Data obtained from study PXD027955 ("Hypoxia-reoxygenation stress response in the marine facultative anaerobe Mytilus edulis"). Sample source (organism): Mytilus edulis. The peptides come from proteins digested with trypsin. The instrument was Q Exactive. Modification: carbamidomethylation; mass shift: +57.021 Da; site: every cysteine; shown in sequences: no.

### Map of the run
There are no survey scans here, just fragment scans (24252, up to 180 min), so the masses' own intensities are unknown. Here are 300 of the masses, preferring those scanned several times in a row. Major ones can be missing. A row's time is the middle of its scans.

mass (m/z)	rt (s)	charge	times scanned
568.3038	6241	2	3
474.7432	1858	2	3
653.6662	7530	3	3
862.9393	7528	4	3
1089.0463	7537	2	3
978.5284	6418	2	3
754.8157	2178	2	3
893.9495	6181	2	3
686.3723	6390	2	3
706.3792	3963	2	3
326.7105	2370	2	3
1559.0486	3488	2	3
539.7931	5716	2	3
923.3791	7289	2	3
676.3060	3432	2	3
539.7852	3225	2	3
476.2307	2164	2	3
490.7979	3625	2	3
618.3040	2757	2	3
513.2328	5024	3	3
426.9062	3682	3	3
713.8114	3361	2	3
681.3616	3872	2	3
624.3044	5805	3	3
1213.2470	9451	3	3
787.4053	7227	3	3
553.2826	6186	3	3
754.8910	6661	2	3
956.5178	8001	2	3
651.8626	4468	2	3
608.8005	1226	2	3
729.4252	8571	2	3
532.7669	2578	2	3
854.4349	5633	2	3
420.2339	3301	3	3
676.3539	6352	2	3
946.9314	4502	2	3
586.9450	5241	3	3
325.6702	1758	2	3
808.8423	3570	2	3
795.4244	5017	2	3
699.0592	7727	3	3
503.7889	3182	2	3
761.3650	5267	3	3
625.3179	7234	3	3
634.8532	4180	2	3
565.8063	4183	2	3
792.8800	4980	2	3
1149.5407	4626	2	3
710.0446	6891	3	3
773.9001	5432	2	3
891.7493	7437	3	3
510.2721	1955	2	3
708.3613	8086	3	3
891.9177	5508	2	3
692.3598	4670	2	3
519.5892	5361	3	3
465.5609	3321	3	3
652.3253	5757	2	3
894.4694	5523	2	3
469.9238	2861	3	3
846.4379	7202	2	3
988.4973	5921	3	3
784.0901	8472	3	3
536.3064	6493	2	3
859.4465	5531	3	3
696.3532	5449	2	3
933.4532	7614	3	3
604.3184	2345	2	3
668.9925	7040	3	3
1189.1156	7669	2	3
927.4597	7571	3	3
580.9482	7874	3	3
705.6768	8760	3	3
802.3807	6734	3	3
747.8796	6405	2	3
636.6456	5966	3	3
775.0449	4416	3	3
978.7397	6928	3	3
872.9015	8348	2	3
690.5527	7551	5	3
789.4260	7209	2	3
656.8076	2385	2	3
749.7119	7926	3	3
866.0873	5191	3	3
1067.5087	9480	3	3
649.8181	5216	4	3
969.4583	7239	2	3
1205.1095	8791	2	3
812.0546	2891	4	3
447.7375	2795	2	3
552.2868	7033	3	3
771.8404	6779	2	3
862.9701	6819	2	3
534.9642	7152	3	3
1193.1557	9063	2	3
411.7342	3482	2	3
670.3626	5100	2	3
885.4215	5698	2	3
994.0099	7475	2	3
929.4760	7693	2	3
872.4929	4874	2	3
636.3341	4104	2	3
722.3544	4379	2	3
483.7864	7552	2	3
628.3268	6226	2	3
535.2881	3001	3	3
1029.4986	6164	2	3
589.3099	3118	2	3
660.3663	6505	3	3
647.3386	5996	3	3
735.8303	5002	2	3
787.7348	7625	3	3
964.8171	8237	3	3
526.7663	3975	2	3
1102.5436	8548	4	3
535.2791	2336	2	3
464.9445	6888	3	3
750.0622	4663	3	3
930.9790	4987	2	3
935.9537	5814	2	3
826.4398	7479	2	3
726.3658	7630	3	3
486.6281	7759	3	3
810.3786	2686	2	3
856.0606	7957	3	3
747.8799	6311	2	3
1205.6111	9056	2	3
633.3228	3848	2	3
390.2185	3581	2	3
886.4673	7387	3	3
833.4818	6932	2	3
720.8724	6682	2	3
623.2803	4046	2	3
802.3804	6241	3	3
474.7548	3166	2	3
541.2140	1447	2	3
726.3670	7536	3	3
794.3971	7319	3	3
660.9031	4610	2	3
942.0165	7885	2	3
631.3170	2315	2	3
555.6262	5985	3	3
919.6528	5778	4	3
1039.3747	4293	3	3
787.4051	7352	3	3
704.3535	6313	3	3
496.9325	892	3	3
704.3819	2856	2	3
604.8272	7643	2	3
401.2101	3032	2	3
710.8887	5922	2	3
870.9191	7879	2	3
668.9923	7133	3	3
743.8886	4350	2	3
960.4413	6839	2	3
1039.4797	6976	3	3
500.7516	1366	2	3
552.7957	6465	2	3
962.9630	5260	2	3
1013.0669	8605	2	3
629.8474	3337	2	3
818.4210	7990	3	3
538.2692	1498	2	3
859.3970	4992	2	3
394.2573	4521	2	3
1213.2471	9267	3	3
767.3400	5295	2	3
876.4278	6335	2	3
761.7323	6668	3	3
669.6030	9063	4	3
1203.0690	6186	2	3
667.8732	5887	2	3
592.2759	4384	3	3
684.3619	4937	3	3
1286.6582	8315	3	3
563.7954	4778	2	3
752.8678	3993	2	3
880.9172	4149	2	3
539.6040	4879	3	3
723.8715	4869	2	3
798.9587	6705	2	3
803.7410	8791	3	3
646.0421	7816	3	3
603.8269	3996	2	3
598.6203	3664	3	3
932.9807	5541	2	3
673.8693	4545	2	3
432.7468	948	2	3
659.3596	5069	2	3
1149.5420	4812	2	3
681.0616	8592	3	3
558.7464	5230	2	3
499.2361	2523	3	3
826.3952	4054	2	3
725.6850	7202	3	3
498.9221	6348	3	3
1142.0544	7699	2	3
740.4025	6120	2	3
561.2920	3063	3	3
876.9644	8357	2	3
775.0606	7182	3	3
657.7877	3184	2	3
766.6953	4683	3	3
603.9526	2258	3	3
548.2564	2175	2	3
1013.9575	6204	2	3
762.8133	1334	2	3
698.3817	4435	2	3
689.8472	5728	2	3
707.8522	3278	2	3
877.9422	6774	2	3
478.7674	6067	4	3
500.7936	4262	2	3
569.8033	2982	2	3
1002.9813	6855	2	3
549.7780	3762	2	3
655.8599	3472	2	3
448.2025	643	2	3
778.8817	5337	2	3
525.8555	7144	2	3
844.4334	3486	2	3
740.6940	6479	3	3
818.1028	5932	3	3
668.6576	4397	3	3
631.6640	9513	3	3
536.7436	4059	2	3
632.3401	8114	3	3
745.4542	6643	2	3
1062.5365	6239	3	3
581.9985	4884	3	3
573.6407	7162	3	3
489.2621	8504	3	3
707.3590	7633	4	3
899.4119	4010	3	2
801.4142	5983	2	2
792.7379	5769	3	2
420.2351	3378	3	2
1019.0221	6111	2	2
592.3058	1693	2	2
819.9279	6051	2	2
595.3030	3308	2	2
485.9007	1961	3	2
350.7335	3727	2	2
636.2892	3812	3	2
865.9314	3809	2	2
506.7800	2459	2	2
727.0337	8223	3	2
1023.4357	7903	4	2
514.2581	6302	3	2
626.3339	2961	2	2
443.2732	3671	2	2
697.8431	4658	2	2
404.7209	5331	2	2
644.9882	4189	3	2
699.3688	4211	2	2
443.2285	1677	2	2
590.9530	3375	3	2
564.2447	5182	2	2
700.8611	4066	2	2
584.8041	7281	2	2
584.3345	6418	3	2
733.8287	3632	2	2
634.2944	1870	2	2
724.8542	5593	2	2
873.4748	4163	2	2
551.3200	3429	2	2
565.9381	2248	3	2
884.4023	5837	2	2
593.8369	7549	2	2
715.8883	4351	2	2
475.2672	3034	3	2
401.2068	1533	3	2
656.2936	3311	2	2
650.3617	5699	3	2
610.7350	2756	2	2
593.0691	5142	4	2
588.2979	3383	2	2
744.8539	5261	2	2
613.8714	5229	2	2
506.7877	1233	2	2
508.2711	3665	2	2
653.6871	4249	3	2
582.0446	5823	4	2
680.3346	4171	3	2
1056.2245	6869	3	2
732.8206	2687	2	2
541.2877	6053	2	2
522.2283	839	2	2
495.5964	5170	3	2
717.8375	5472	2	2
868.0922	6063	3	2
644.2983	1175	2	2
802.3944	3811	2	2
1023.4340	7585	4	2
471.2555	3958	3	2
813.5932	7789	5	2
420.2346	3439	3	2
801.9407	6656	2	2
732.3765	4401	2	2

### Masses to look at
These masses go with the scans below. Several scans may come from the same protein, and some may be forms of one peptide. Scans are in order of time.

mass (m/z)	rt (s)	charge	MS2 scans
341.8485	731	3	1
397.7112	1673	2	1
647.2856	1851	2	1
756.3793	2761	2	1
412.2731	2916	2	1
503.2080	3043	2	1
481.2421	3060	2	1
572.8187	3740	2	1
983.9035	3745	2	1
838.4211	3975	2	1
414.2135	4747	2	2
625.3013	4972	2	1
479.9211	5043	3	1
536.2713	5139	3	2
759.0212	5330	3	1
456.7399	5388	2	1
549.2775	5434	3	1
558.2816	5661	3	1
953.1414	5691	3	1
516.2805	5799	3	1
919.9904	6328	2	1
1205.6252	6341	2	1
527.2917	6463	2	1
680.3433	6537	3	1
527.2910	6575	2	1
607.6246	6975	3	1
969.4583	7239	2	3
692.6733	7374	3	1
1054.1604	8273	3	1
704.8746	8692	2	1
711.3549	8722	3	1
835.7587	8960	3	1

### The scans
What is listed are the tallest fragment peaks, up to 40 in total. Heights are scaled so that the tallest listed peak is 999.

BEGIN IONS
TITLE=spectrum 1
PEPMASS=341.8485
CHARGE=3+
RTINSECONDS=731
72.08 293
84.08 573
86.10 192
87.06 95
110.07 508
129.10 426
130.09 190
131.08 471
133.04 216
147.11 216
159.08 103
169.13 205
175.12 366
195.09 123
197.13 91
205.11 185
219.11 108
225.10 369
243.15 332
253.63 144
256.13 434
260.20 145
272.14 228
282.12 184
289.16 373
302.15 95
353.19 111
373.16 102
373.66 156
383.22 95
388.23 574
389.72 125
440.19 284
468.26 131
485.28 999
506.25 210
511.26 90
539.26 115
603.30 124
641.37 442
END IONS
Assignments: 175.12 -> y1; 289.16 -> y2; 388.23 -> y3; 485.28 -> y4; 243.15 -> y4^2; 641.37 -> y6; 389.72 -> y7^2; 159.08 -> b2; 440.19 -> b5; 539.26 -> b6; 272.14 -> y2-NH3; 468.26 -> y4-NH3; 131.08 -> a2; 511.26 -> a6; 169.13 -> internal-VP-CO; 195.09 -> internal-HG; 197.13 -> internal-VP; 225.10 -> internal-SH; 282.12 -> internal-SHG; 72.08 -> imm V; 87.06 -> imm N; 110.07 -> imm H
Assignment: SASHGVPVNR
Certainty: 0.99

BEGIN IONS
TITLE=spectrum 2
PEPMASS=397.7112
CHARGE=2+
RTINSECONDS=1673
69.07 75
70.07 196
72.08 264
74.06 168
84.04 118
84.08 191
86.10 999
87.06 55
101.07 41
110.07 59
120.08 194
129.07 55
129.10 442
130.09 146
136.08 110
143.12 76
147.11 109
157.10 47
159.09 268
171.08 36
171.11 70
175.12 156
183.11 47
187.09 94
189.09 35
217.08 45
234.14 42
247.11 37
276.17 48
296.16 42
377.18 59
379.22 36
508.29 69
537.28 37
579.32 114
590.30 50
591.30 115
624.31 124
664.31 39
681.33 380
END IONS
Assignments: 175.12 -> y1; 276.17 -> y2; 537.28 -> y4; 624.31 -> y5; 681.33 -> y6; 171.11 -> b2; 664.31 -> y6-NH3; 143.12 -> a2; 74.06 -> imm T; 86.10 -> imm L/I; 87.06 -> imm N; 120.08 -> imm F
Assignment: IGSNFTR
Certainty: 0.95

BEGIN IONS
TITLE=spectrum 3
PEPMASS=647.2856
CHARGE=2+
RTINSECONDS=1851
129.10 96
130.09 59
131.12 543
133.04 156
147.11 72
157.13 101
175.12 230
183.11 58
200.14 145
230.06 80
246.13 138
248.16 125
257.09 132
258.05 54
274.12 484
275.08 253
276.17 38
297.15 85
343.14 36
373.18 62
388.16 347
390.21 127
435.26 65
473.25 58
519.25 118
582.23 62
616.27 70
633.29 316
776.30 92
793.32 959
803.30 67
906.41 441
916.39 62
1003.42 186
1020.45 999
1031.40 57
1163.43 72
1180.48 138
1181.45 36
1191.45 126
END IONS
Assignments: 175.12 -> y1; 276.17 -> y2; 390.21 -> y3; 519.25 -> y4; 633.29 -> y5; 793.32 -> y6; 906.41 -> y7; 1020.45 -> y8; 1180.48 -> y9; 274.12 -> b2; 388.16 -> b3; 373.18 -> y3-NH3; 616.27 -> y5-NH3; 776.30 -> y6-NH3; 1003.42 -> y8-NH3; 582.23 -> y9-NH3^2; 246.13 -> a2; 275.08 -> internal-CN; 133.04 -> imm C(cam)
Assignment: LCNICNENTR
Certainty: 0.99

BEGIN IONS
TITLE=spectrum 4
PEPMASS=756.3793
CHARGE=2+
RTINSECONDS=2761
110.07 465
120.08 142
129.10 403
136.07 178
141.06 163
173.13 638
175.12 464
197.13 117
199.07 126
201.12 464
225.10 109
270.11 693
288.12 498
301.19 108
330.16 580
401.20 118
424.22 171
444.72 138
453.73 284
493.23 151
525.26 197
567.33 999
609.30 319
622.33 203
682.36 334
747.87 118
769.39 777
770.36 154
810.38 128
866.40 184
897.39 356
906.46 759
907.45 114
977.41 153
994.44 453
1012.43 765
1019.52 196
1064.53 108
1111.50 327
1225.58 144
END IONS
Assignments: no assignments
Assignment: not identified

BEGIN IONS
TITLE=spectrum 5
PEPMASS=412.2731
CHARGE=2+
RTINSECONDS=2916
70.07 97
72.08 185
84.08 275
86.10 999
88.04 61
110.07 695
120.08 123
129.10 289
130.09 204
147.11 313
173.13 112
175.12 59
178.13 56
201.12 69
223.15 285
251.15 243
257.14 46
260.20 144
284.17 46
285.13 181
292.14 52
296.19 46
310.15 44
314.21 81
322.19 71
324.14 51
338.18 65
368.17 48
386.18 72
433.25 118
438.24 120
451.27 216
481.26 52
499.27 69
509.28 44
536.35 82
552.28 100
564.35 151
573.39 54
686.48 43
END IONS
Assignments: 147.11 -> y1; 260.20 -> y2; 573.39 -> y5; 686.48 -> y6; 251.15 -> b2; 338.18 -> b3; 451.27 -> b4; 564.35 -> b5; 129.10 -> y1-H2O; 130.09 -> y1-NH3; 433.25 -> b4-H2O; 223.15 -> a2; 536.35 -> a5; 173.13 -> internal-IS-CO; 201.12 -> internal-IS; 296.19 -> internal-ISL-H2O; 314.21 -> internal-ISL; 84.08 -> imm K-NH3; 86.10 -> imm L/I; 110.07 -> imm H
Assignment: HISLILK
Certainty: 0.85
Lower-ranked matches: HLSIILK (0.05); HLSILLK (0.05)

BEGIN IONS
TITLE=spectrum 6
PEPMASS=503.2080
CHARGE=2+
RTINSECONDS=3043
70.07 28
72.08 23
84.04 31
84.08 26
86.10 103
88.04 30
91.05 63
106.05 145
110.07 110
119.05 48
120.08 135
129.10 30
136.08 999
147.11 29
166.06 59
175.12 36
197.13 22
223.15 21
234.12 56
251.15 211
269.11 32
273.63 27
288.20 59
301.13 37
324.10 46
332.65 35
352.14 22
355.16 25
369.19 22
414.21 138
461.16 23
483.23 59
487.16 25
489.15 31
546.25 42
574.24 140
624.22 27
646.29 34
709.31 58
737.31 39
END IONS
Assignments: 106.05 -> y1; 269.11 -> y2; 251.15 -> b2; 414.21 -> b3; 574.24 -> b4; 737.31 -> b5; 88.04 -> y1-H2O; 223.15 -> a2; 546.25 -> a4; 709.31 -> a5; 301.13 -> internal-HY; 324.10 -> internal-YC; 461.16 -> internal-HYC; 487.16 -> internal-YCY; 624.22 -> internal-HYCY; 86.10 -> imm L/I; 110.07 -> imm H; 136.08 -> imm Y
Assignment: IHYCYYS
Certainty: 0.98

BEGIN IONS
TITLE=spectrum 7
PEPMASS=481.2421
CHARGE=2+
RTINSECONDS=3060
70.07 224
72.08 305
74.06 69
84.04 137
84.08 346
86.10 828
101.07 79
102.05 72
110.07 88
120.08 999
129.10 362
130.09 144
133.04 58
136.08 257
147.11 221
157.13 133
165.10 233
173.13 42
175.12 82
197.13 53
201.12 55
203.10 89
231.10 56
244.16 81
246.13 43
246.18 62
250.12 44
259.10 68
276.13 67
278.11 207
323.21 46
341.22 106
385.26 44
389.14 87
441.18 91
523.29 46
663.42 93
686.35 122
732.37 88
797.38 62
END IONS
Assignments: 147.11 -> y1; 246.18 -> y2; 523.29 -> y4; 686.35 -> y5; 276.13 -> b2; 129.10 -> y1-H2O; 130.09 -> y1-NH3; 797.38 -> y6-NH3; 259.10 -> b2-NH3; 441.18 -> internal-YNY; 72.08 -> imm V; 84.04 -> imm Q-NH3; 84.08 -> imm K-NH3; 101.07 -> imm Q; 120.08 -> imm F; 136.08 -> imm Y
Assignment: FQYNYVK
Certainty: 0.95

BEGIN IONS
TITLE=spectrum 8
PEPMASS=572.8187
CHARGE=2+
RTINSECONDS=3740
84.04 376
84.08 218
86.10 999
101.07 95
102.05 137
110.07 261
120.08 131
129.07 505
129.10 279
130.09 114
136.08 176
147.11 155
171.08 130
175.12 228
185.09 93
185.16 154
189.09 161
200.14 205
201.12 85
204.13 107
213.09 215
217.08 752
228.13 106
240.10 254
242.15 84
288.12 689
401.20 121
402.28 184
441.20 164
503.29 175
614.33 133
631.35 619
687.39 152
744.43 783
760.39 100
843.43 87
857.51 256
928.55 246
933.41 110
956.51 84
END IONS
Assignments: 175.12 -> y1; 503.29 -> y4; 631.35 -> y5; 744.43 -> y6; 857.51 -> y7; 928.55 -> y8; 217.08 -> b2; 288.12 -> b3; 401.20 -> b4; 614.33 -> y5-NH3; 189.09 -> a2; 242.15 -> internal-IQ; 84.04 -> imm Q-NH3; 86.10 -> imm L/I; 101.07 -> imm Q
Assignment: TDALIQNTIR
Certainty: 0.99

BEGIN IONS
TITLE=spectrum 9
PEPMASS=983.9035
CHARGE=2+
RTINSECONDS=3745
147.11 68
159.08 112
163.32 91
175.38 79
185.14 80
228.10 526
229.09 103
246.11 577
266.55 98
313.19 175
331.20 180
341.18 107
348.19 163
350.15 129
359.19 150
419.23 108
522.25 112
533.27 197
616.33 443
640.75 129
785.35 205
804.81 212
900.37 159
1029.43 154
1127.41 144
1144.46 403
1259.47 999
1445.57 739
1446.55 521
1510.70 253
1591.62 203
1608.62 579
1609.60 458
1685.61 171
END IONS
Assignments: 147.11 -> y1; 348.19 -> y3; 419.23 -> y4; 533.27 -> y5; 785.35 -> y7; 900.37 -> y8; 1029.43 -> y9; 1144.46 -> y10; 1259.47 -> y11; 1445.57 -> y12; 1608.62 -> y13; 804.81 -> y13^2; 159.08 -> b2; 246.11 -> b3; 359.19 -> b4; 522.25 -> b5; 1127.41 -> y10-NH3; 1591.62 -> y13-NH3; 228.10 -> b3-H2O; 341.18 -> b4-H2O; 331.20 -> a4; 350.15 -> internal-YW
Assignment: TGSIYWDDEDHN(deam)NANSK
Certainty: 0.95

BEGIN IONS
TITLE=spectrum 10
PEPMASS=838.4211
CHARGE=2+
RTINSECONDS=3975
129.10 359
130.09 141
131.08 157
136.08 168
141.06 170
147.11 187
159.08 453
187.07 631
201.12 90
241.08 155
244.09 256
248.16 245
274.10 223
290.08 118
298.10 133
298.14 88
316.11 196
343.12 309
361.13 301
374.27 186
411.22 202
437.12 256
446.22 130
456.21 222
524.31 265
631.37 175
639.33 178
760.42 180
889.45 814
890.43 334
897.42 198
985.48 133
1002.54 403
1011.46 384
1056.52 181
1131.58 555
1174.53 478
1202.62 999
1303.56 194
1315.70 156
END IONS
Assignments: 147.11 -> y1; 374.27 -> y3; 631.37 -> y5; 760.42 -> y6; 889.45 -> y7; 1002.54 -> y8; 1131.58 -> y9; 1202.62 -> y10; 1315.70 -> y11; 159.08 -> b2; 274.10 -> b3; 361.13 -> b4; 129.10 -> y1-H2O; 130.09 -> y1-NH3; 141.06 -> b2-H2O; 343.12 -> b4-H2O; 456.21 -> b5-H2O; 131.08 -> a2; 187.07 -> internal-AD; 201.12 -> internal-SL
Assignment: SADSLAEIEEQEKVK
Certainty: 0.99

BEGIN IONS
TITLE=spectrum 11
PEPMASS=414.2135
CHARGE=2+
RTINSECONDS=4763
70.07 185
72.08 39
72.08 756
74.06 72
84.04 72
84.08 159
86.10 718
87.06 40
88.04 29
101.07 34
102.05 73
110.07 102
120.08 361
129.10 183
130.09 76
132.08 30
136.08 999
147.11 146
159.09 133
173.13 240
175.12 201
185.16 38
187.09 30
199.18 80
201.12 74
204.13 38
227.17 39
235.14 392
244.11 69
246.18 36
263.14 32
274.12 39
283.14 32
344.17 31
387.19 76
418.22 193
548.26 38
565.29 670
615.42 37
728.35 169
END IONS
Assignments: no assignments
Assignment: no confident match

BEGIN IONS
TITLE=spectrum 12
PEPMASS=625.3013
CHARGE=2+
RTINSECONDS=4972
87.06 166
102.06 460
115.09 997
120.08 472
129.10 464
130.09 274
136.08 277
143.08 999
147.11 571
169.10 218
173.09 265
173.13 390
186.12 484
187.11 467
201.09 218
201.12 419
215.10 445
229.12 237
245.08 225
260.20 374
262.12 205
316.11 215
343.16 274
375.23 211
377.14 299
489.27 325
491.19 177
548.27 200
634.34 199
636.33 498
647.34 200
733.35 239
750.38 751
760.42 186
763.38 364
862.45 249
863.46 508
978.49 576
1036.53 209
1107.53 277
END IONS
Assignments: 147.11 -> y1; 260.20 -> y2; 375.23 -> y3; 489.27 -> y4; 636.33 -> y5; 750.38 -> y6; 863.46 -> y7; 978.49 -> y8; 1107.53 -> y9; 143.08 -> b2; 129.10 -> y1-H2O; 130.09 -> y1-NH3; 733.35 -> y6-NH3; 115.09 -> a2; 173.09 -> internal-AE-CO; 201.09 -> internal-AE; 201.12 -> internal-DL-CO; 229.12 -> internal-DL; 245.08 -> internal-ED; 262.12 -> internal-NF; 316.11 -> internal-AED; 343.16 -> internal-DLN; 377.14 -> internal-FND; 491.19 -> internal-NFND; 87.06 -> imm N; 102.06 -> imm E; 120.08 -> imm F
Assignment: AAEDLNFNDLK
Certainty: 0.90

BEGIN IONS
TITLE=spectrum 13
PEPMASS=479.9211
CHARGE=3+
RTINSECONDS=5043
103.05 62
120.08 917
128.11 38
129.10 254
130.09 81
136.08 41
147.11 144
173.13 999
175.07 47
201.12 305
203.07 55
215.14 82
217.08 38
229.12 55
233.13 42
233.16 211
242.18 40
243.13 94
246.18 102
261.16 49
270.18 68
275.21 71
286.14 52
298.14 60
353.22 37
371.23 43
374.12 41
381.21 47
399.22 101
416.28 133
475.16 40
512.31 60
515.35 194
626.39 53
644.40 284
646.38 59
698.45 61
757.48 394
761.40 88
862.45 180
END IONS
Assignments: 147.11 -> y1; 275.21 -> y2; 646.38 -> y5; 761.40 -> y6; 862.45 -> y7; 261.16 -> b2; 129.10 -> y1-H2O; 130.09 -> y1-NH3; 233.16 -> a2; 353.22 -> internal-ELK-H2O; 371.23 -> internal-ELK; 374.12 -> internal-DEE; 475.16 -> internal-TDEE; 120.08 -> imm F
Assignment: FLDSLTDEELKK
Certainty: 0.99

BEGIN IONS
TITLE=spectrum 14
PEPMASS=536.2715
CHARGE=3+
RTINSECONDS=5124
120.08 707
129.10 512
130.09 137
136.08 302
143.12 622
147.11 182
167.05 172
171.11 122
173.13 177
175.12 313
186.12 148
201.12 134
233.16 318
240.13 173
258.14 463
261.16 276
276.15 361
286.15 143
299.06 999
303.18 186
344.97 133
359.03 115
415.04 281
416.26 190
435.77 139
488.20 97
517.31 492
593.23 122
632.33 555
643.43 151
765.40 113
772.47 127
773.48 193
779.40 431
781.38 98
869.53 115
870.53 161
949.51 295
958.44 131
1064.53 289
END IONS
Assignments: 175.12 -> y1; 303.18 -> y2; 416.26 -> y3; 517.31 -> y4; 632.33 -> y5; 779.40 -> y6; 949.51 -> y8; 1064.53 -> y9; 171.11 -> b2; 286.15 -> y2-NH3; 958.44 -> b9-NH3; 143.12 -> a2; 258.14 -> a3; 233.16 -> internal-LF-CO; 261.16 -> internal-LF; 488.20 -> internal-DEKD; 120.08 -> imm F
Assignment: GIDEKDGLFDTIQR
Certainty: 0.99

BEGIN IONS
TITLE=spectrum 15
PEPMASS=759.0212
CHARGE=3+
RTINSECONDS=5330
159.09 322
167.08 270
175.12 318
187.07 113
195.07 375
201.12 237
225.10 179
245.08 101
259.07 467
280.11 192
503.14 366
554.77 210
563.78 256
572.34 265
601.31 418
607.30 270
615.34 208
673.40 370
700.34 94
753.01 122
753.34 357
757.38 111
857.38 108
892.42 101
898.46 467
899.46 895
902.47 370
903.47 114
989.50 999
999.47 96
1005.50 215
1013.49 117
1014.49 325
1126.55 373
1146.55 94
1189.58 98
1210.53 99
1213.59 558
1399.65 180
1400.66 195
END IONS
Assignments: 175.12 -> y1; 572.34 -> y5; 673.40 -> y6; 902.47 -> y8; 989.50 -> y9; 1126.55 -> y10; 563.78 -> y10^2; 1213.59 -> y11; 607.30 -> y11^2; 1399.65 -> y12; 700.34 -> y12^2; 554.77 -> y10-H2O^2; 259.07 -> b2-NH3; 503.14 -> b4-NH3; 753.01 -> parent-NH3^3; 225.10 -> internal-SH; 245.08 -> internal-ED; 159.09 -> imm W; 753.34 -> parent-NH3^3 isotope; 1400.66 -> y12 isotope
Assignment: QM(ox)EDIEIWSHSNDTIGQVR with an M+1 precursor
Certainty: 0.90

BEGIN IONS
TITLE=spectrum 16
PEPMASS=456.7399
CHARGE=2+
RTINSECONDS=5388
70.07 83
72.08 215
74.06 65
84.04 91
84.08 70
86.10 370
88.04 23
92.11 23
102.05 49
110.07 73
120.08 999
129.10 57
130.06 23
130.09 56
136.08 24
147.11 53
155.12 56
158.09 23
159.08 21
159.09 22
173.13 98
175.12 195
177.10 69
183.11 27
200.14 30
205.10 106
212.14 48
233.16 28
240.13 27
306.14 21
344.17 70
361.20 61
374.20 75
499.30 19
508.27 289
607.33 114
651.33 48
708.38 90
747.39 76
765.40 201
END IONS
Assignments: 175.12 -> y1; 361.20 -> y2; 508.27 -> y3; 607.33 -> y4; 708.38 -> y5; 765.40 -> y6; 205.10 -> b2; 306.14 -> b3; 158.09 -> y1-NH3; 344.17 -> y2-NH3; 747.39 -> y6-H2O; 374.20 -> y6-H2O^2; 177.10 -> a2; 159.08 -> internal-GT; 72.08 -> imm V; 74.06 -> imm T; 120.08 -> imm F; 159.09 -> imm W
Assignment: FGTVFWR
Certainty: 0.99

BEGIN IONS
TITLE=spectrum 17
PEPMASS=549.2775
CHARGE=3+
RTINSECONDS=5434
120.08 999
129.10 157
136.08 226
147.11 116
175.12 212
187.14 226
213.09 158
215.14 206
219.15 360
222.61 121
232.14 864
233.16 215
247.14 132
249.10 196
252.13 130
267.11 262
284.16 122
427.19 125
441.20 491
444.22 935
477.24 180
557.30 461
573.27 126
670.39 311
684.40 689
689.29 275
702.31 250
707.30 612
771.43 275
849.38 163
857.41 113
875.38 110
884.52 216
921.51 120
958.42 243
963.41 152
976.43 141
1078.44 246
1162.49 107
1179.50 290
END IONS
Assignments: 175.12 -> y1; 232.14 -> y2; 444.22 -> y4; 222.61 -> y4^2; 557.30 -> y5; 670.39 -> y6; 771.43 -> y7; 267.11 -> b2; 707.30 -> b6; 875.38 -> b8; 976.43 -> b9; 427.19 -> y4-NH3; 921.51 -> y9-H2O; 249.10 -> b2-H2O; 689.29 -> b6-H2O; 958.42 -> b9-H2O; 187.14 -> internal-TI-CO; 213.09 -> internal-PD; 215.14 -> internal-TI; 441.20 -> internal-PDLD
Assignment: EHPDLDPATILPDGR
Certainty: 0.99

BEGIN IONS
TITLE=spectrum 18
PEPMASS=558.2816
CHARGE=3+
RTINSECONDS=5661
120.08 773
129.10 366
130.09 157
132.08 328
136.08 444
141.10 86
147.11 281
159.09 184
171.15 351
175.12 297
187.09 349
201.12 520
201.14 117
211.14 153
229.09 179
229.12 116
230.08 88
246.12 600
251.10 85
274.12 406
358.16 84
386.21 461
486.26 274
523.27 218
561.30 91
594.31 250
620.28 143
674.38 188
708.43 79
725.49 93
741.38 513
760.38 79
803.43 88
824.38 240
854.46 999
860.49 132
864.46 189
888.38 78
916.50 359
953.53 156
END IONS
Assignments: 175.12 -> y1; 386.21 -> y3; 523.27 -> y4; 594.31 -> y5; 741.38 -> y6; 854.46 -> y7; 953.53 -> y8; 274.12 -> b2; 246.12 -> a2; 229.09 -> internal-NN; 120.08 -> imm F; 159.09 -> imm W
Assignment: SWFANNVLFAHPNR
Certainty: 0.99

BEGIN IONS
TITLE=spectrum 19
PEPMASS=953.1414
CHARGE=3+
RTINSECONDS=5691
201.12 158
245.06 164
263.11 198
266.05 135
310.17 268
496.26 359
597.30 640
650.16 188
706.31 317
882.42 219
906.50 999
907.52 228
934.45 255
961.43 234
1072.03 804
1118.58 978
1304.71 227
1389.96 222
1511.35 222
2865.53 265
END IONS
Assignments: 310.17 -> y2; 496.26 -> y3; 597.30 -> y4; 906.50 -> y7; 1118.58 -> y9; 1072.03 -> y18^2; 201.12 -> internal-LS
Assignment: VAETTNVYLSCQTSGKPDPIVTWYK
Certainty: 0.90

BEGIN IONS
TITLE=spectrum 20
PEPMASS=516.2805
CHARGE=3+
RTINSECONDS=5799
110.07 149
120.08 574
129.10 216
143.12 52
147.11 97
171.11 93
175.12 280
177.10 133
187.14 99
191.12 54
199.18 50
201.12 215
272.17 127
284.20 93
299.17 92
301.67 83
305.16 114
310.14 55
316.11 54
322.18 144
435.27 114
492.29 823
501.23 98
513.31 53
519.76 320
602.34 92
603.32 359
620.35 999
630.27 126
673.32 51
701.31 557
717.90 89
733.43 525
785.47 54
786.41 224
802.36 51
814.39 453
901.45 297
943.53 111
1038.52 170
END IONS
Assignments: 175.12 -> y1; 322.18 -> y2; 435.27 -> y3; 492.29 -> y4; 620.35 -> y5; 733.43 -> y6; 501.23 -> b4; 630.27 -> b5; 701.31 -> b6; 814.39 -> b7; 305.16 -> y2-NH3; 603.32 -> y5-NH3; 120.08 -> b2-H2O^2; 1038.52 -> b9-NH3; 519.76 -> b9-NH3^2; 673.32 -> a6; 143.12 -> internal-GL-CO; 171.11 -> internal-GL; 299.17 -> internal-IQG; 316.11 -> internal-DEA
Assignment: KQEDEAIIQGLFR
Certainty: 0.99

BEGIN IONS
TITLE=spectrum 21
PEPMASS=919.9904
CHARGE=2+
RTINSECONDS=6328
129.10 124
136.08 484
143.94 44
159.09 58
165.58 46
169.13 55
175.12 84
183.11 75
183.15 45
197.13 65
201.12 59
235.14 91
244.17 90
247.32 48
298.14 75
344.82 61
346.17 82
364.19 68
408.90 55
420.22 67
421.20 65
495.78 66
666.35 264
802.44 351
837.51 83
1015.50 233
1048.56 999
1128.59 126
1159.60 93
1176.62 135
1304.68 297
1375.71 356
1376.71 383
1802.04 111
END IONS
Assignments: 175.12 -> y1; 666.35 -> y6; 1048.56 -> y9; 1176.62 -> y10; 1304.68 -> y11; 1375.71 -> y12; 201.12 -> b2; 364.19 -> b3; 1159.60 -> y10-NH3; 183.11 -> b2-H2O; 346.17 -> b3-H2O; 136.08 -> imm Y; 159.09 -> imm W; 1376.71 -> y12 isotope
Assignment: ISYVAQQPWVFSASVR with an M+1 precursor
Certainty: 0.99

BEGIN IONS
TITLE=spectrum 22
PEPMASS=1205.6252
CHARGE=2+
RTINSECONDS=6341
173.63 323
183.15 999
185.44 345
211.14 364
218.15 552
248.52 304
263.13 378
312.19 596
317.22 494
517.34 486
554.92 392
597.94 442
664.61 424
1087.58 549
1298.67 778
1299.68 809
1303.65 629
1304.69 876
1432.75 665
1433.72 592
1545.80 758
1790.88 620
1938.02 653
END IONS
Assignments: 218.15 -> y2; 317.22 -> y3; 517.34 -> y5; 1432.75 -> y14; 263.13 -> b2
Assignment: VYPITQFQESEVNQASASLVAK with an M+1 precursor
Certainty: 0.45
Lower-ranked matches: VYPITQFQESEVN(deam)QASASLVAK (0.10)

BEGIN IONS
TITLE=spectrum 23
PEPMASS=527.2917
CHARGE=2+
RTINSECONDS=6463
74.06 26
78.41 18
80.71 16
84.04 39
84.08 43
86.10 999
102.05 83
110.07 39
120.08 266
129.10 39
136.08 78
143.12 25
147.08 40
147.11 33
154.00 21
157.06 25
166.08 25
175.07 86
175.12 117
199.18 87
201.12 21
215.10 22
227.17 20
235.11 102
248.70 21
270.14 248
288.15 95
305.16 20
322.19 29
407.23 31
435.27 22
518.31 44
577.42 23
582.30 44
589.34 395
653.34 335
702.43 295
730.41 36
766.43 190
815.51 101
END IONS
Assignments: 175.12 -> y1; 322.19 -> y2; 435.27 -> y3; 582.30 -> y4; 653.34 -> y5; 766.43 -> y6; 175.07 -> b2; 288.15 -> b3; 305.16 -> y2-NH3; 518.31 -> y4-CH4SO; 589.34 -> y5-CH4SO; 702.43 -> y6-CH4SO; 815.51 -> y7-CH4SO; 157.06 -> b2-H2O; 270.14 -> b3-H2O; 147.08 -> a2; 199.18 -> internal-LI-CO; 201.12 -> internal-SL; 227.17 -> internal-LI; 86.10 -> imm L/I; 120.08 -> imm F
Assignment: SSLIAM(ox)LFR
Certainty: 0.99

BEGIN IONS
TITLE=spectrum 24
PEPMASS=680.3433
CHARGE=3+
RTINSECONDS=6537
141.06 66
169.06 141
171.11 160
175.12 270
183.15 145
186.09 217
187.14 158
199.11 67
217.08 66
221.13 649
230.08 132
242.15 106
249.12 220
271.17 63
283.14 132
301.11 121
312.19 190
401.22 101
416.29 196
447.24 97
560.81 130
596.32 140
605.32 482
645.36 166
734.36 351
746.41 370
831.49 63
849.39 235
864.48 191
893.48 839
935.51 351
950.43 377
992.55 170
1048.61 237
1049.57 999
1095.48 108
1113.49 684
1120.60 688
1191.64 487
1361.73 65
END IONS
Assignments: 175.12 -> y1; 416.29 -> y3; 645.36 -> y5; 746.41 -> y6; 893.48 -> y7; 447.24 -> y7^2; 992.55 -> y8; 1049.57 -> y9; 1120.60 -> y10; 560.81 -> y10^2; 1191.64 -> y11; 596.32 -> y11^2; 186.09 -> b2; 301.11 -> b3; 169.06 -> b2-NH3; 171.11 -> internal-GL; 217.08 -> internal-DT; 230.08 -> internal-ND; 242.15 -> internal-GLA
Assignment: ANDTEFGLAAGVFTNDLKR
Certainty: 0.99
Further peaks fit a co-eluting peptide: TFYTDEPWFR [z=2] - 249.12 -> b2; 605.32 -> y4; 734.36 -> y5; 849.39 -> y6; 950.43 -> y7; 1113.49 -> y8

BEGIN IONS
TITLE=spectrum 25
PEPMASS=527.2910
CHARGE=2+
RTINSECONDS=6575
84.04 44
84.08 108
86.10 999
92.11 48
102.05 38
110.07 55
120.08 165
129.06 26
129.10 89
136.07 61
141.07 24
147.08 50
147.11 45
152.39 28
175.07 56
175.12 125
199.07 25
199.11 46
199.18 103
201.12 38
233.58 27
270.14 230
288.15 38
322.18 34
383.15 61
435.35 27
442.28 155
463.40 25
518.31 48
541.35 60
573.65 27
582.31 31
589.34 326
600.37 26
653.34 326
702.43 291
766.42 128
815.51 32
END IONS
The same precursor as scan 23, but 2 min later. Shared peaks include scan 23's b2, b3, y1, y2, y4, y5 and y6.
Assignments: 175.12 -> y1; 322.18 -> y2; 582.31 -> y4; 653.34 -> y5; 766.42 -> y6; 175.07 -> b2; 288.15 -> b3; 518.31 -> y4-CH4SO; 589.34 -> y5-CH4SO; 702.43 -> y6-CH4SO; 815.51 -> y7-CH4SO; 270.14 -> b3-H2O; 147.08 -> a2; 201.12 -> internal-SL; 86.10 -> imm L/I; 120.08 -> imm F
Assignment: SSLIAM(ox)LFR
Certainty: 0.99

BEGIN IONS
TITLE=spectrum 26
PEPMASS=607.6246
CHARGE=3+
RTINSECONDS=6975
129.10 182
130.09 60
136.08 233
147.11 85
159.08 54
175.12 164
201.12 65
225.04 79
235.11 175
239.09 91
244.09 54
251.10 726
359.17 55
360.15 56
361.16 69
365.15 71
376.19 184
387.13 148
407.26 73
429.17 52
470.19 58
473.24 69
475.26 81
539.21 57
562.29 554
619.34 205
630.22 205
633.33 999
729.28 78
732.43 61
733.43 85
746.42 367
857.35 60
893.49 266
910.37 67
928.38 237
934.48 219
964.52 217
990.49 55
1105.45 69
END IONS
Assignments: 175.12 -> y1; 376.19 -> y3; 475.26 -> y4; 562.29 -> y5; 633.33 -> y6; 746.42 -> y7; 893.49 -> y8; 964.52 -> y9; 244.09 -> b2; 470.19 -> b4; 630.22 -> b5; 729.28 -> b6; 857.35 -> b7; 928.38 -> b8; 359.17 -> y3-NH3; 910.37 -> b8-H2O; 159.08 -> internal-AS; 387.13 -> internal-PEC
Assignment: QDPECVQAFLASVSNR
Certainty: 0.99

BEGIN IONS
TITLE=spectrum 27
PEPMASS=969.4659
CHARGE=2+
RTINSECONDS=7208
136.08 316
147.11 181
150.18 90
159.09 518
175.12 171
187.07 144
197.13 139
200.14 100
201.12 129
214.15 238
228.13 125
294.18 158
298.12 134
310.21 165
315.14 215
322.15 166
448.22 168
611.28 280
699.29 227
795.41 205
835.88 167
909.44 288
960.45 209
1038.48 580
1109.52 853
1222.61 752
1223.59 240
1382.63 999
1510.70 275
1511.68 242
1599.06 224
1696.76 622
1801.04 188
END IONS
Assignments: 175.12 -> y1; 448.22 -> y4; 611.28 -> y5; 795.41 -> y7; 909.44 -> y8; 1038.48 -> y9; 1109.52 -> y10; 1222.61 -> y11; 1382.63 -> y12; 1510.70 -> y13; 1696.76 -> y14; 699.29 -> b5-NH3; 214.15 -> a2; 960.45 -> parent-H2O^2; 136.08 -> imm Y; 159.09 -> imm W
Assignment: QIWQCLAENAIYGTDR
Certainty: 0.99

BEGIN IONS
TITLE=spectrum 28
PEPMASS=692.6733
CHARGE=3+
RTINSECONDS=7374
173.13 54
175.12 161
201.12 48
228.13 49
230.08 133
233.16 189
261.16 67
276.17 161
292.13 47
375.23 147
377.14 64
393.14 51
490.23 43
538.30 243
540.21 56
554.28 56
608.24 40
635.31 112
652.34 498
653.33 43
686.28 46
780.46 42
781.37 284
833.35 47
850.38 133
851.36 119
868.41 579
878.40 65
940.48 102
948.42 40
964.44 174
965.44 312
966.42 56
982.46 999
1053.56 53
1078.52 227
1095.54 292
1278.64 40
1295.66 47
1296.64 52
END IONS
Assignments: 175.12 -> y1; 276.17 -> y2; 375.23 -> y3; 538.30 -> y4; 652.34 -> y5; 781.37 -> y6; 868.41 -> y7; 982.46 -> y8; 1095.54 -> y9; 1295.66 -> y11; 261.16 -> b2; 490.23 -> b4; 635.31 -> y5-NH3; 965.44 -> y8-NH3; 1078.52 -> y9-NH3; 1278.64 -> y11-NH3; 850.38 -> b7-H2O; 851.36 -> b7-NH3; 964.44 -> b8-NH3; 233.16 -> a2; 173.13 -> internal-SL-CO; 201.12 -> internal-SL; 228.13 -> internal-LN; 230.08 -> internal-DN; 292.13 -> internal-YQ; 377.14 -> internal-FDN; 393.14 -> internal-DNY; 540.21 -> internal-FDNY
Assignment: IFDNYQSLLNSENYVTR
Certainty: 0.99

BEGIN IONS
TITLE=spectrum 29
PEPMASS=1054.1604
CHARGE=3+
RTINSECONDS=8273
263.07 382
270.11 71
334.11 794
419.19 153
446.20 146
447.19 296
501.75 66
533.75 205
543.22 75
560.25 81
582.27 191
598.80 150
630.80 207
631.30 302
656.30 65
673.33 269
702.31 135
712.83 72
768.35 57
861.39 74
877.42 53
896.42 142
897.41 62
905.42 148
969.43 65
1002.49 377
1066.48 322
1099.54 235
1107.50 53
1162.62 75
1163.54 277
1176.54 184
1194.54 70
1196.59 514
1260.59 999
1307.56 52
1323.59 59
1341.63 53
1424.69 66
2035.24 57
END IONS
Assignments: 969.43 -> y8; 1066.48 -> y9; 533.75 -> y9^2; 1163.54 -> y10; 582.27 -> y10^2; 1260.59 -> y11; 630.80 -> y11^2; 263.07 -> b2; 334.11 -> b3; 447.19 -> b4; 1176.54 -> b11; 1002.49 -> y9-CH4SO; 501.75 -> y9-CH4SO^2; 1099.54 -> y10-CH4SO; 1196.59 -> y11-CH4SO; 598.80 -> y11-CH4SO^2; 270.11 -> b3-CH4SO; 419.19 -> a4; 446.20 -> internal-PGYQ; 560.25 -> internal-PGYQN; 673.33 -> internal-PGYQNI; 702.31 -> internal-PPTYQD; 631.30 -> y11^2 isotope
Assignment: M(ox)DAIPGYQNIGFTESFLPPPPTYQDAM(ox)K
Certainty: 0.90

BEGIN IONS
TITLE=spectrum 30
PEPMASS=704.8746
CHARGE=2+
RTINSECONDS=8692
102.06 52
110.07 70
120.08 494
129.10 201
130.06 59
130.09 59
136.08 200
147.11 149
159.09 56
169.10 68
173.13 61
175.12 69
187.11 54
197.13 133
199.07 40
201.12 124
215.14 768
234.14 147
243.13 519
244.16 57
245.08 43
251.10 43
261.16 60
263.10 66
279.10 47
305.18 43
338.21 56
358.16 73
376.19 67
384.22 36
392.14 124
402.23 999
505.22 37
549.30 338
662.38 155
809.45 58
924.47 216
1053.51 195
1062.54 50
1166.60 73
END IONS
Assignments: 147.11 -> y1; 234.14 -> y2; 305.18 -> y3; 402.23 -> y4; 549.30 -> y5; 662.38 -> y6; 809.45 -> y7; 924.47 -> y8; 1053.51 -> y9; 1166.60 -> y10; 243.13 -> b2; 129.10 -> y1-H2O; 130.09 -> y1-NH3; 384.22 -> y4-H2O; 338.21 -> b3-H2O; 102.06 -> a1; 215.14 -> a2; 169.10 -> internal-PA; 245.08 -> internal-ED; 261.16 -> internal-FL; 263.10 -> internal-DF; 358.16 -> internal-IED; 376.19 -> internal-DFL; 392.14 -> internal-EDF; 120.08 -> imm F
Assignment: ELIEDFLFPASK
Certainty: 0.99

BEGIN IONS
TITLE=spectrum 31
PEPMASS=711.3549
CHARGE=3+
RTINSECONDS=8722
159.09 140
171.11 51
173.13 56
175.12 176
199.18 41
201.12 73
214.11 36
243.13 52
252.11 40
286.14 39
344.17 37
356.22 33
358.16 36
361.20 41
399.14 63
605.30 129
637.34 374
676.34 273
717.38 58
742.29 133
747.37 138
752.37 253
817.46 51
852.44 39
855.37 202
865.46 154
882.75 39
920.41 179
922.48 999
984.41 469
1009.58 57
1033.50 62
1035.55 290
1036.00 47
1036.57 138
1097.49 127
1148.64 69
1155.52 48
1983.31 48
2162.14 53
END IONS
Assignments: 175.12 -> y1; 361.20 -> y2; 637.34 -> y4; 752.37 -> y5; 865.46 -> y6; 922.48 -> y7; 1035.55 -> y8; 1148.64 -> y9; 252.11 -> b3; 399.14 -> b4; 742.29 -> b7; 855.37 -> b8; 984.41 -> b9; 1097.49 -> b10; 344.17 -> y2-NH3; 920.41 -> b9-CH4SO; 1033.50 -> b10-CH4SO; 171.11 -> internal-IG; 243.13 -> internal-LE; 286.14 -> internal-GLD; 159.09 -> imm W
Assignment: GGHM(ox)IDDLELIGLDYLWR
Certainty: 0.99

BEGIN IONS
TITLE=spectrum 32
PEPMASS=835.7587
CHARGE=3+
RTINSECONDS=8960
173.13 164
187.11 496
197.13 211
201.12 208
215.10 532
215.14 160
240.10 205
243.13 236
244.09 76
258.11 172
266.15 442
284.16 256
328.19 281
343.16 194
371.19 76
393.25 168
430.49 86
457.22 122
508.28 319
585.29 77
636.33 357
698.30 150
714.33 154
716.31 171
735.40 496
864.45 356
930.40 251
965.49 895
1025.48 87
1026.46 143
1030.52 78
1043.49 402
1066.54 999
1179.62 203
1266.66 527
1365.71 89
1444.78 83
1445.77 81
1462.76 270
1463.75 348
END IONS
Assignments: 393.25 -> y3; 197.13 -> y3^2; 508.28 -> y4; 636.33 -> y5; 735.40 -> y6; 864.45 -> y7; 965.49 -> y8; 1066.54 -> y9; 1179.62 -> y10; 1266.66 -> y11; 1365.71 -> y12; 1462.76 -> y13; 215.10 -> b2; 328.19 -> b3; 457.22 -> b4; 585.29 -> b5; 714.33 -> b6; 930.40 -> b8; 1043.49 -> b9; 1444.78 -> y13-H2O; 1445.77 -> y13-NH3; 1025.48 -> b9-H2O; 1026.46 -> b9-NH3; 187.11 -> a2; 173.13 -> internal-SL-CO; 201.12 -> internal-SL; 215.14 -> internal-LT; 240.10 -> internal-EQ-H2O; 243.13 -> internal-LE; 244.09 -> internal-QD; 258.11 -> internal-EQ; 266.15 -> internal-PVS-H2O; 284.16 -> internal-PVS; 343.16 -> internal-VQD; 371.19 -> internal-LEQ; 1463.75 -> y13 isotope
Assignment: DVLEQETDLPVSLTTEVQDFVK
Certainty: 0.99

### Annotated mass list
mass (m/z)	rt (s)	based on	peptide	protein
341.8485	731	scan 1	SASHGVPVNR	SAM domain-containing protein (A0A8S3PYR3)
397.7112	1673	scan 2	IGSNFTR	PI4KA (A0A8S3TXU0)
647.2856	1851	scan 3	LCNICNENTR	ubiquitinyl hydrolase 1 (A0A8S3R4V8)
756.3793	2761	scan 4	unlabelled	-
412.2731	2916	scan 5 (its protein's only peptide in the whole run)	HISLILK	CACNA2D2 (A0A8S3RQB9) (rests on one peptide)
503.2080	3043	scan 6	IHYCYYS	a variant or close relative of Chitin-binding type-2 domain-containing protein (A0A8S3S2R3)
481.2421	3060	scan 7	FQYNYVK	ubiquitinyl hydrolase 1 (A0A8S3R4V8)
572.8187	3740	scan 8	TDALIQNTIR	ABCC4 (A0A8S3TXI7)
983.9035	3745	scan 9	TGSIYWDDEDHN(deam)NANSK	Chitin-binding type-2 domain-containing protein (A0A8S3S2R3)
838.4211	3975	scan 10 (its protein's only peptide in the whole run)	SADSLAEIEEQEKVK	a variant or close relative of Vitelline envelope sperm lysin receptor C-terminal domain-containing protein (A0A8S3U4Q1) (rests on one peptide)
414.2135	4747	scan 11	unlabelled	-
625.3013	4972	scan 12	AAEDLNFNDLK	Protein SSUH2 homolog (A0A8S3Q1J0)
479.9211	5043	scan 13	FLDSLTDEELKK	ubiquitinyl hydrolase 1 (A0A8S3R4V8)
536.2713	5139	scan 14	GIDEKDGLFDTIQR	ubiquitinyl hydrolase 1 (A0A8S3R4V8)
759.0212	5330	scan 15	QM(ox)EDIEIWSHSNDTIGQVR with an M+1 precursor	ubiquitinyl hydrolase 1 (A0A8S3R4V8)
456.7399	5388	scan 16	FGTVFWR	Metalloendopeptidase OMA1, mitochondrial (A0A8S3SBE8)
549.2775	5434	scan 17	EHPDLDPATILPDGR	ubiquitinyl hydrolase 1 (A0A8S3R4V8)
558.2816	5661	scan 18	SWFANNVLFAHPNR	ubiquitinyl hydrolase 1 (A0A8S3R4V8)
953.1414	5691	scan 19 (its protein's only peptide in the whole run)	VAETTNVYLSCQTSGKPDPIVTWYK	NRCAM (A0A8S3VFB3) (rests on one peptide)
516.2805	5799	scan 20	KQEDEAIIQGLFR	PI4KA (A0A8S3TXU0)
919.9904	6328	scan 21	ISYVAQQPWVFSASVR with an M+1 precursor	ABCC4 (A0A8S3TXI7)
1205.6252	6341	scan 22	VYPITQFQESEVNQASASLVAK with an M+1 precursor (only a guess)	Protein SSUH2 homolog (A0A8S3Q1J0), if the peptide is right
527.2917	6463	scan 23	SSLIAM(ox)LFR	ABCC4 (A0A8S3TXI7)
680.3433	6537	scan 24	ANDTEFGLAAGVFTNDLKR	a variant or close relative of ALDH9A1 (A0A8S3TVT1)
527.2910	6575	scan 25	SSLIAM(ox)LFR	ABCC4 (A0A8S3TXI7)
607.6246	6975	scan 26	QDPECVQAFLASVSNR	PI4KA (A0A8S3TXU0)
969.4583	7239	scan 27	QIWQCLAENAIYGTDR	ubiquitinyl hydrolase 1 (A0A8S3R4V8)
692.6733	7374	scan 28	IFDNYQSLLNSENYVTR	CAB39 (A0A8S3UV17)
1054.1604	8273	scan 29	M(ox)DAIPGYQNIGFTESFLPPPPTYQDAM(ox)K	Protein SSUH2 homolog (A0A8S3Q1J0)
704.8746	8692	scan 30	ELIEDFLFPASK	ubiquitinyl hydrolase 1 (A0A8S3R4V8)
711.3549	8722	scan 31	GGHM(ox)IDDLELIGLDYLWR	ubiquitinyl hydrolase 1 (A0A8S3R4V8)
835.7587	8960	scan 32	DVLEQETDLPVSLTTEVQDFVK	PI4KA (A0A8S3TXU0)

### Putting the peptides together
- Scans 2, 20, 26 and 32: 4 peptides of PI4KA (MEDL_48710, A0A8S3TXU0). These scans cover residues 277-283, 366-387, 747-762 and 1363-1375 of its 1492 residues.
- Scans 3, 7, 13, 14, 15, 17, 18, 27, 30 and 31: 10 peptides of ubiquitinyl hydrolase 1 (MEDL_16829, A0A8S3R4V8). These scans cover residues 289-300, 637-651, 683-698, 764-781, 903-921, 1057-1066, 1112-1118, 1454-1465, 2057-2070 and 2343-2356 of its 2565 residues.
- Scans 6 and 9: 2 peptides of Chitin-binding type-2 domain-containing protein (MEDL_28672, A0A8S3S2R3) or of its close relatives.
- Scans 8, 21, 23 and 25: 3 peptides of ABCC4 (MEDL_50747, A0A8S3TXI7). These scans cover residues 255-270, 833-841 and 962-971 of its 1204 residues.
- Scans 12 and 29: 2 peptides of Protein SSUH2 homolog (MEDL_4094, A0A8S3Q1J0). These scans cover residues 170-197 and 235-245 of its 534 residues. Scan 22 may belong here too.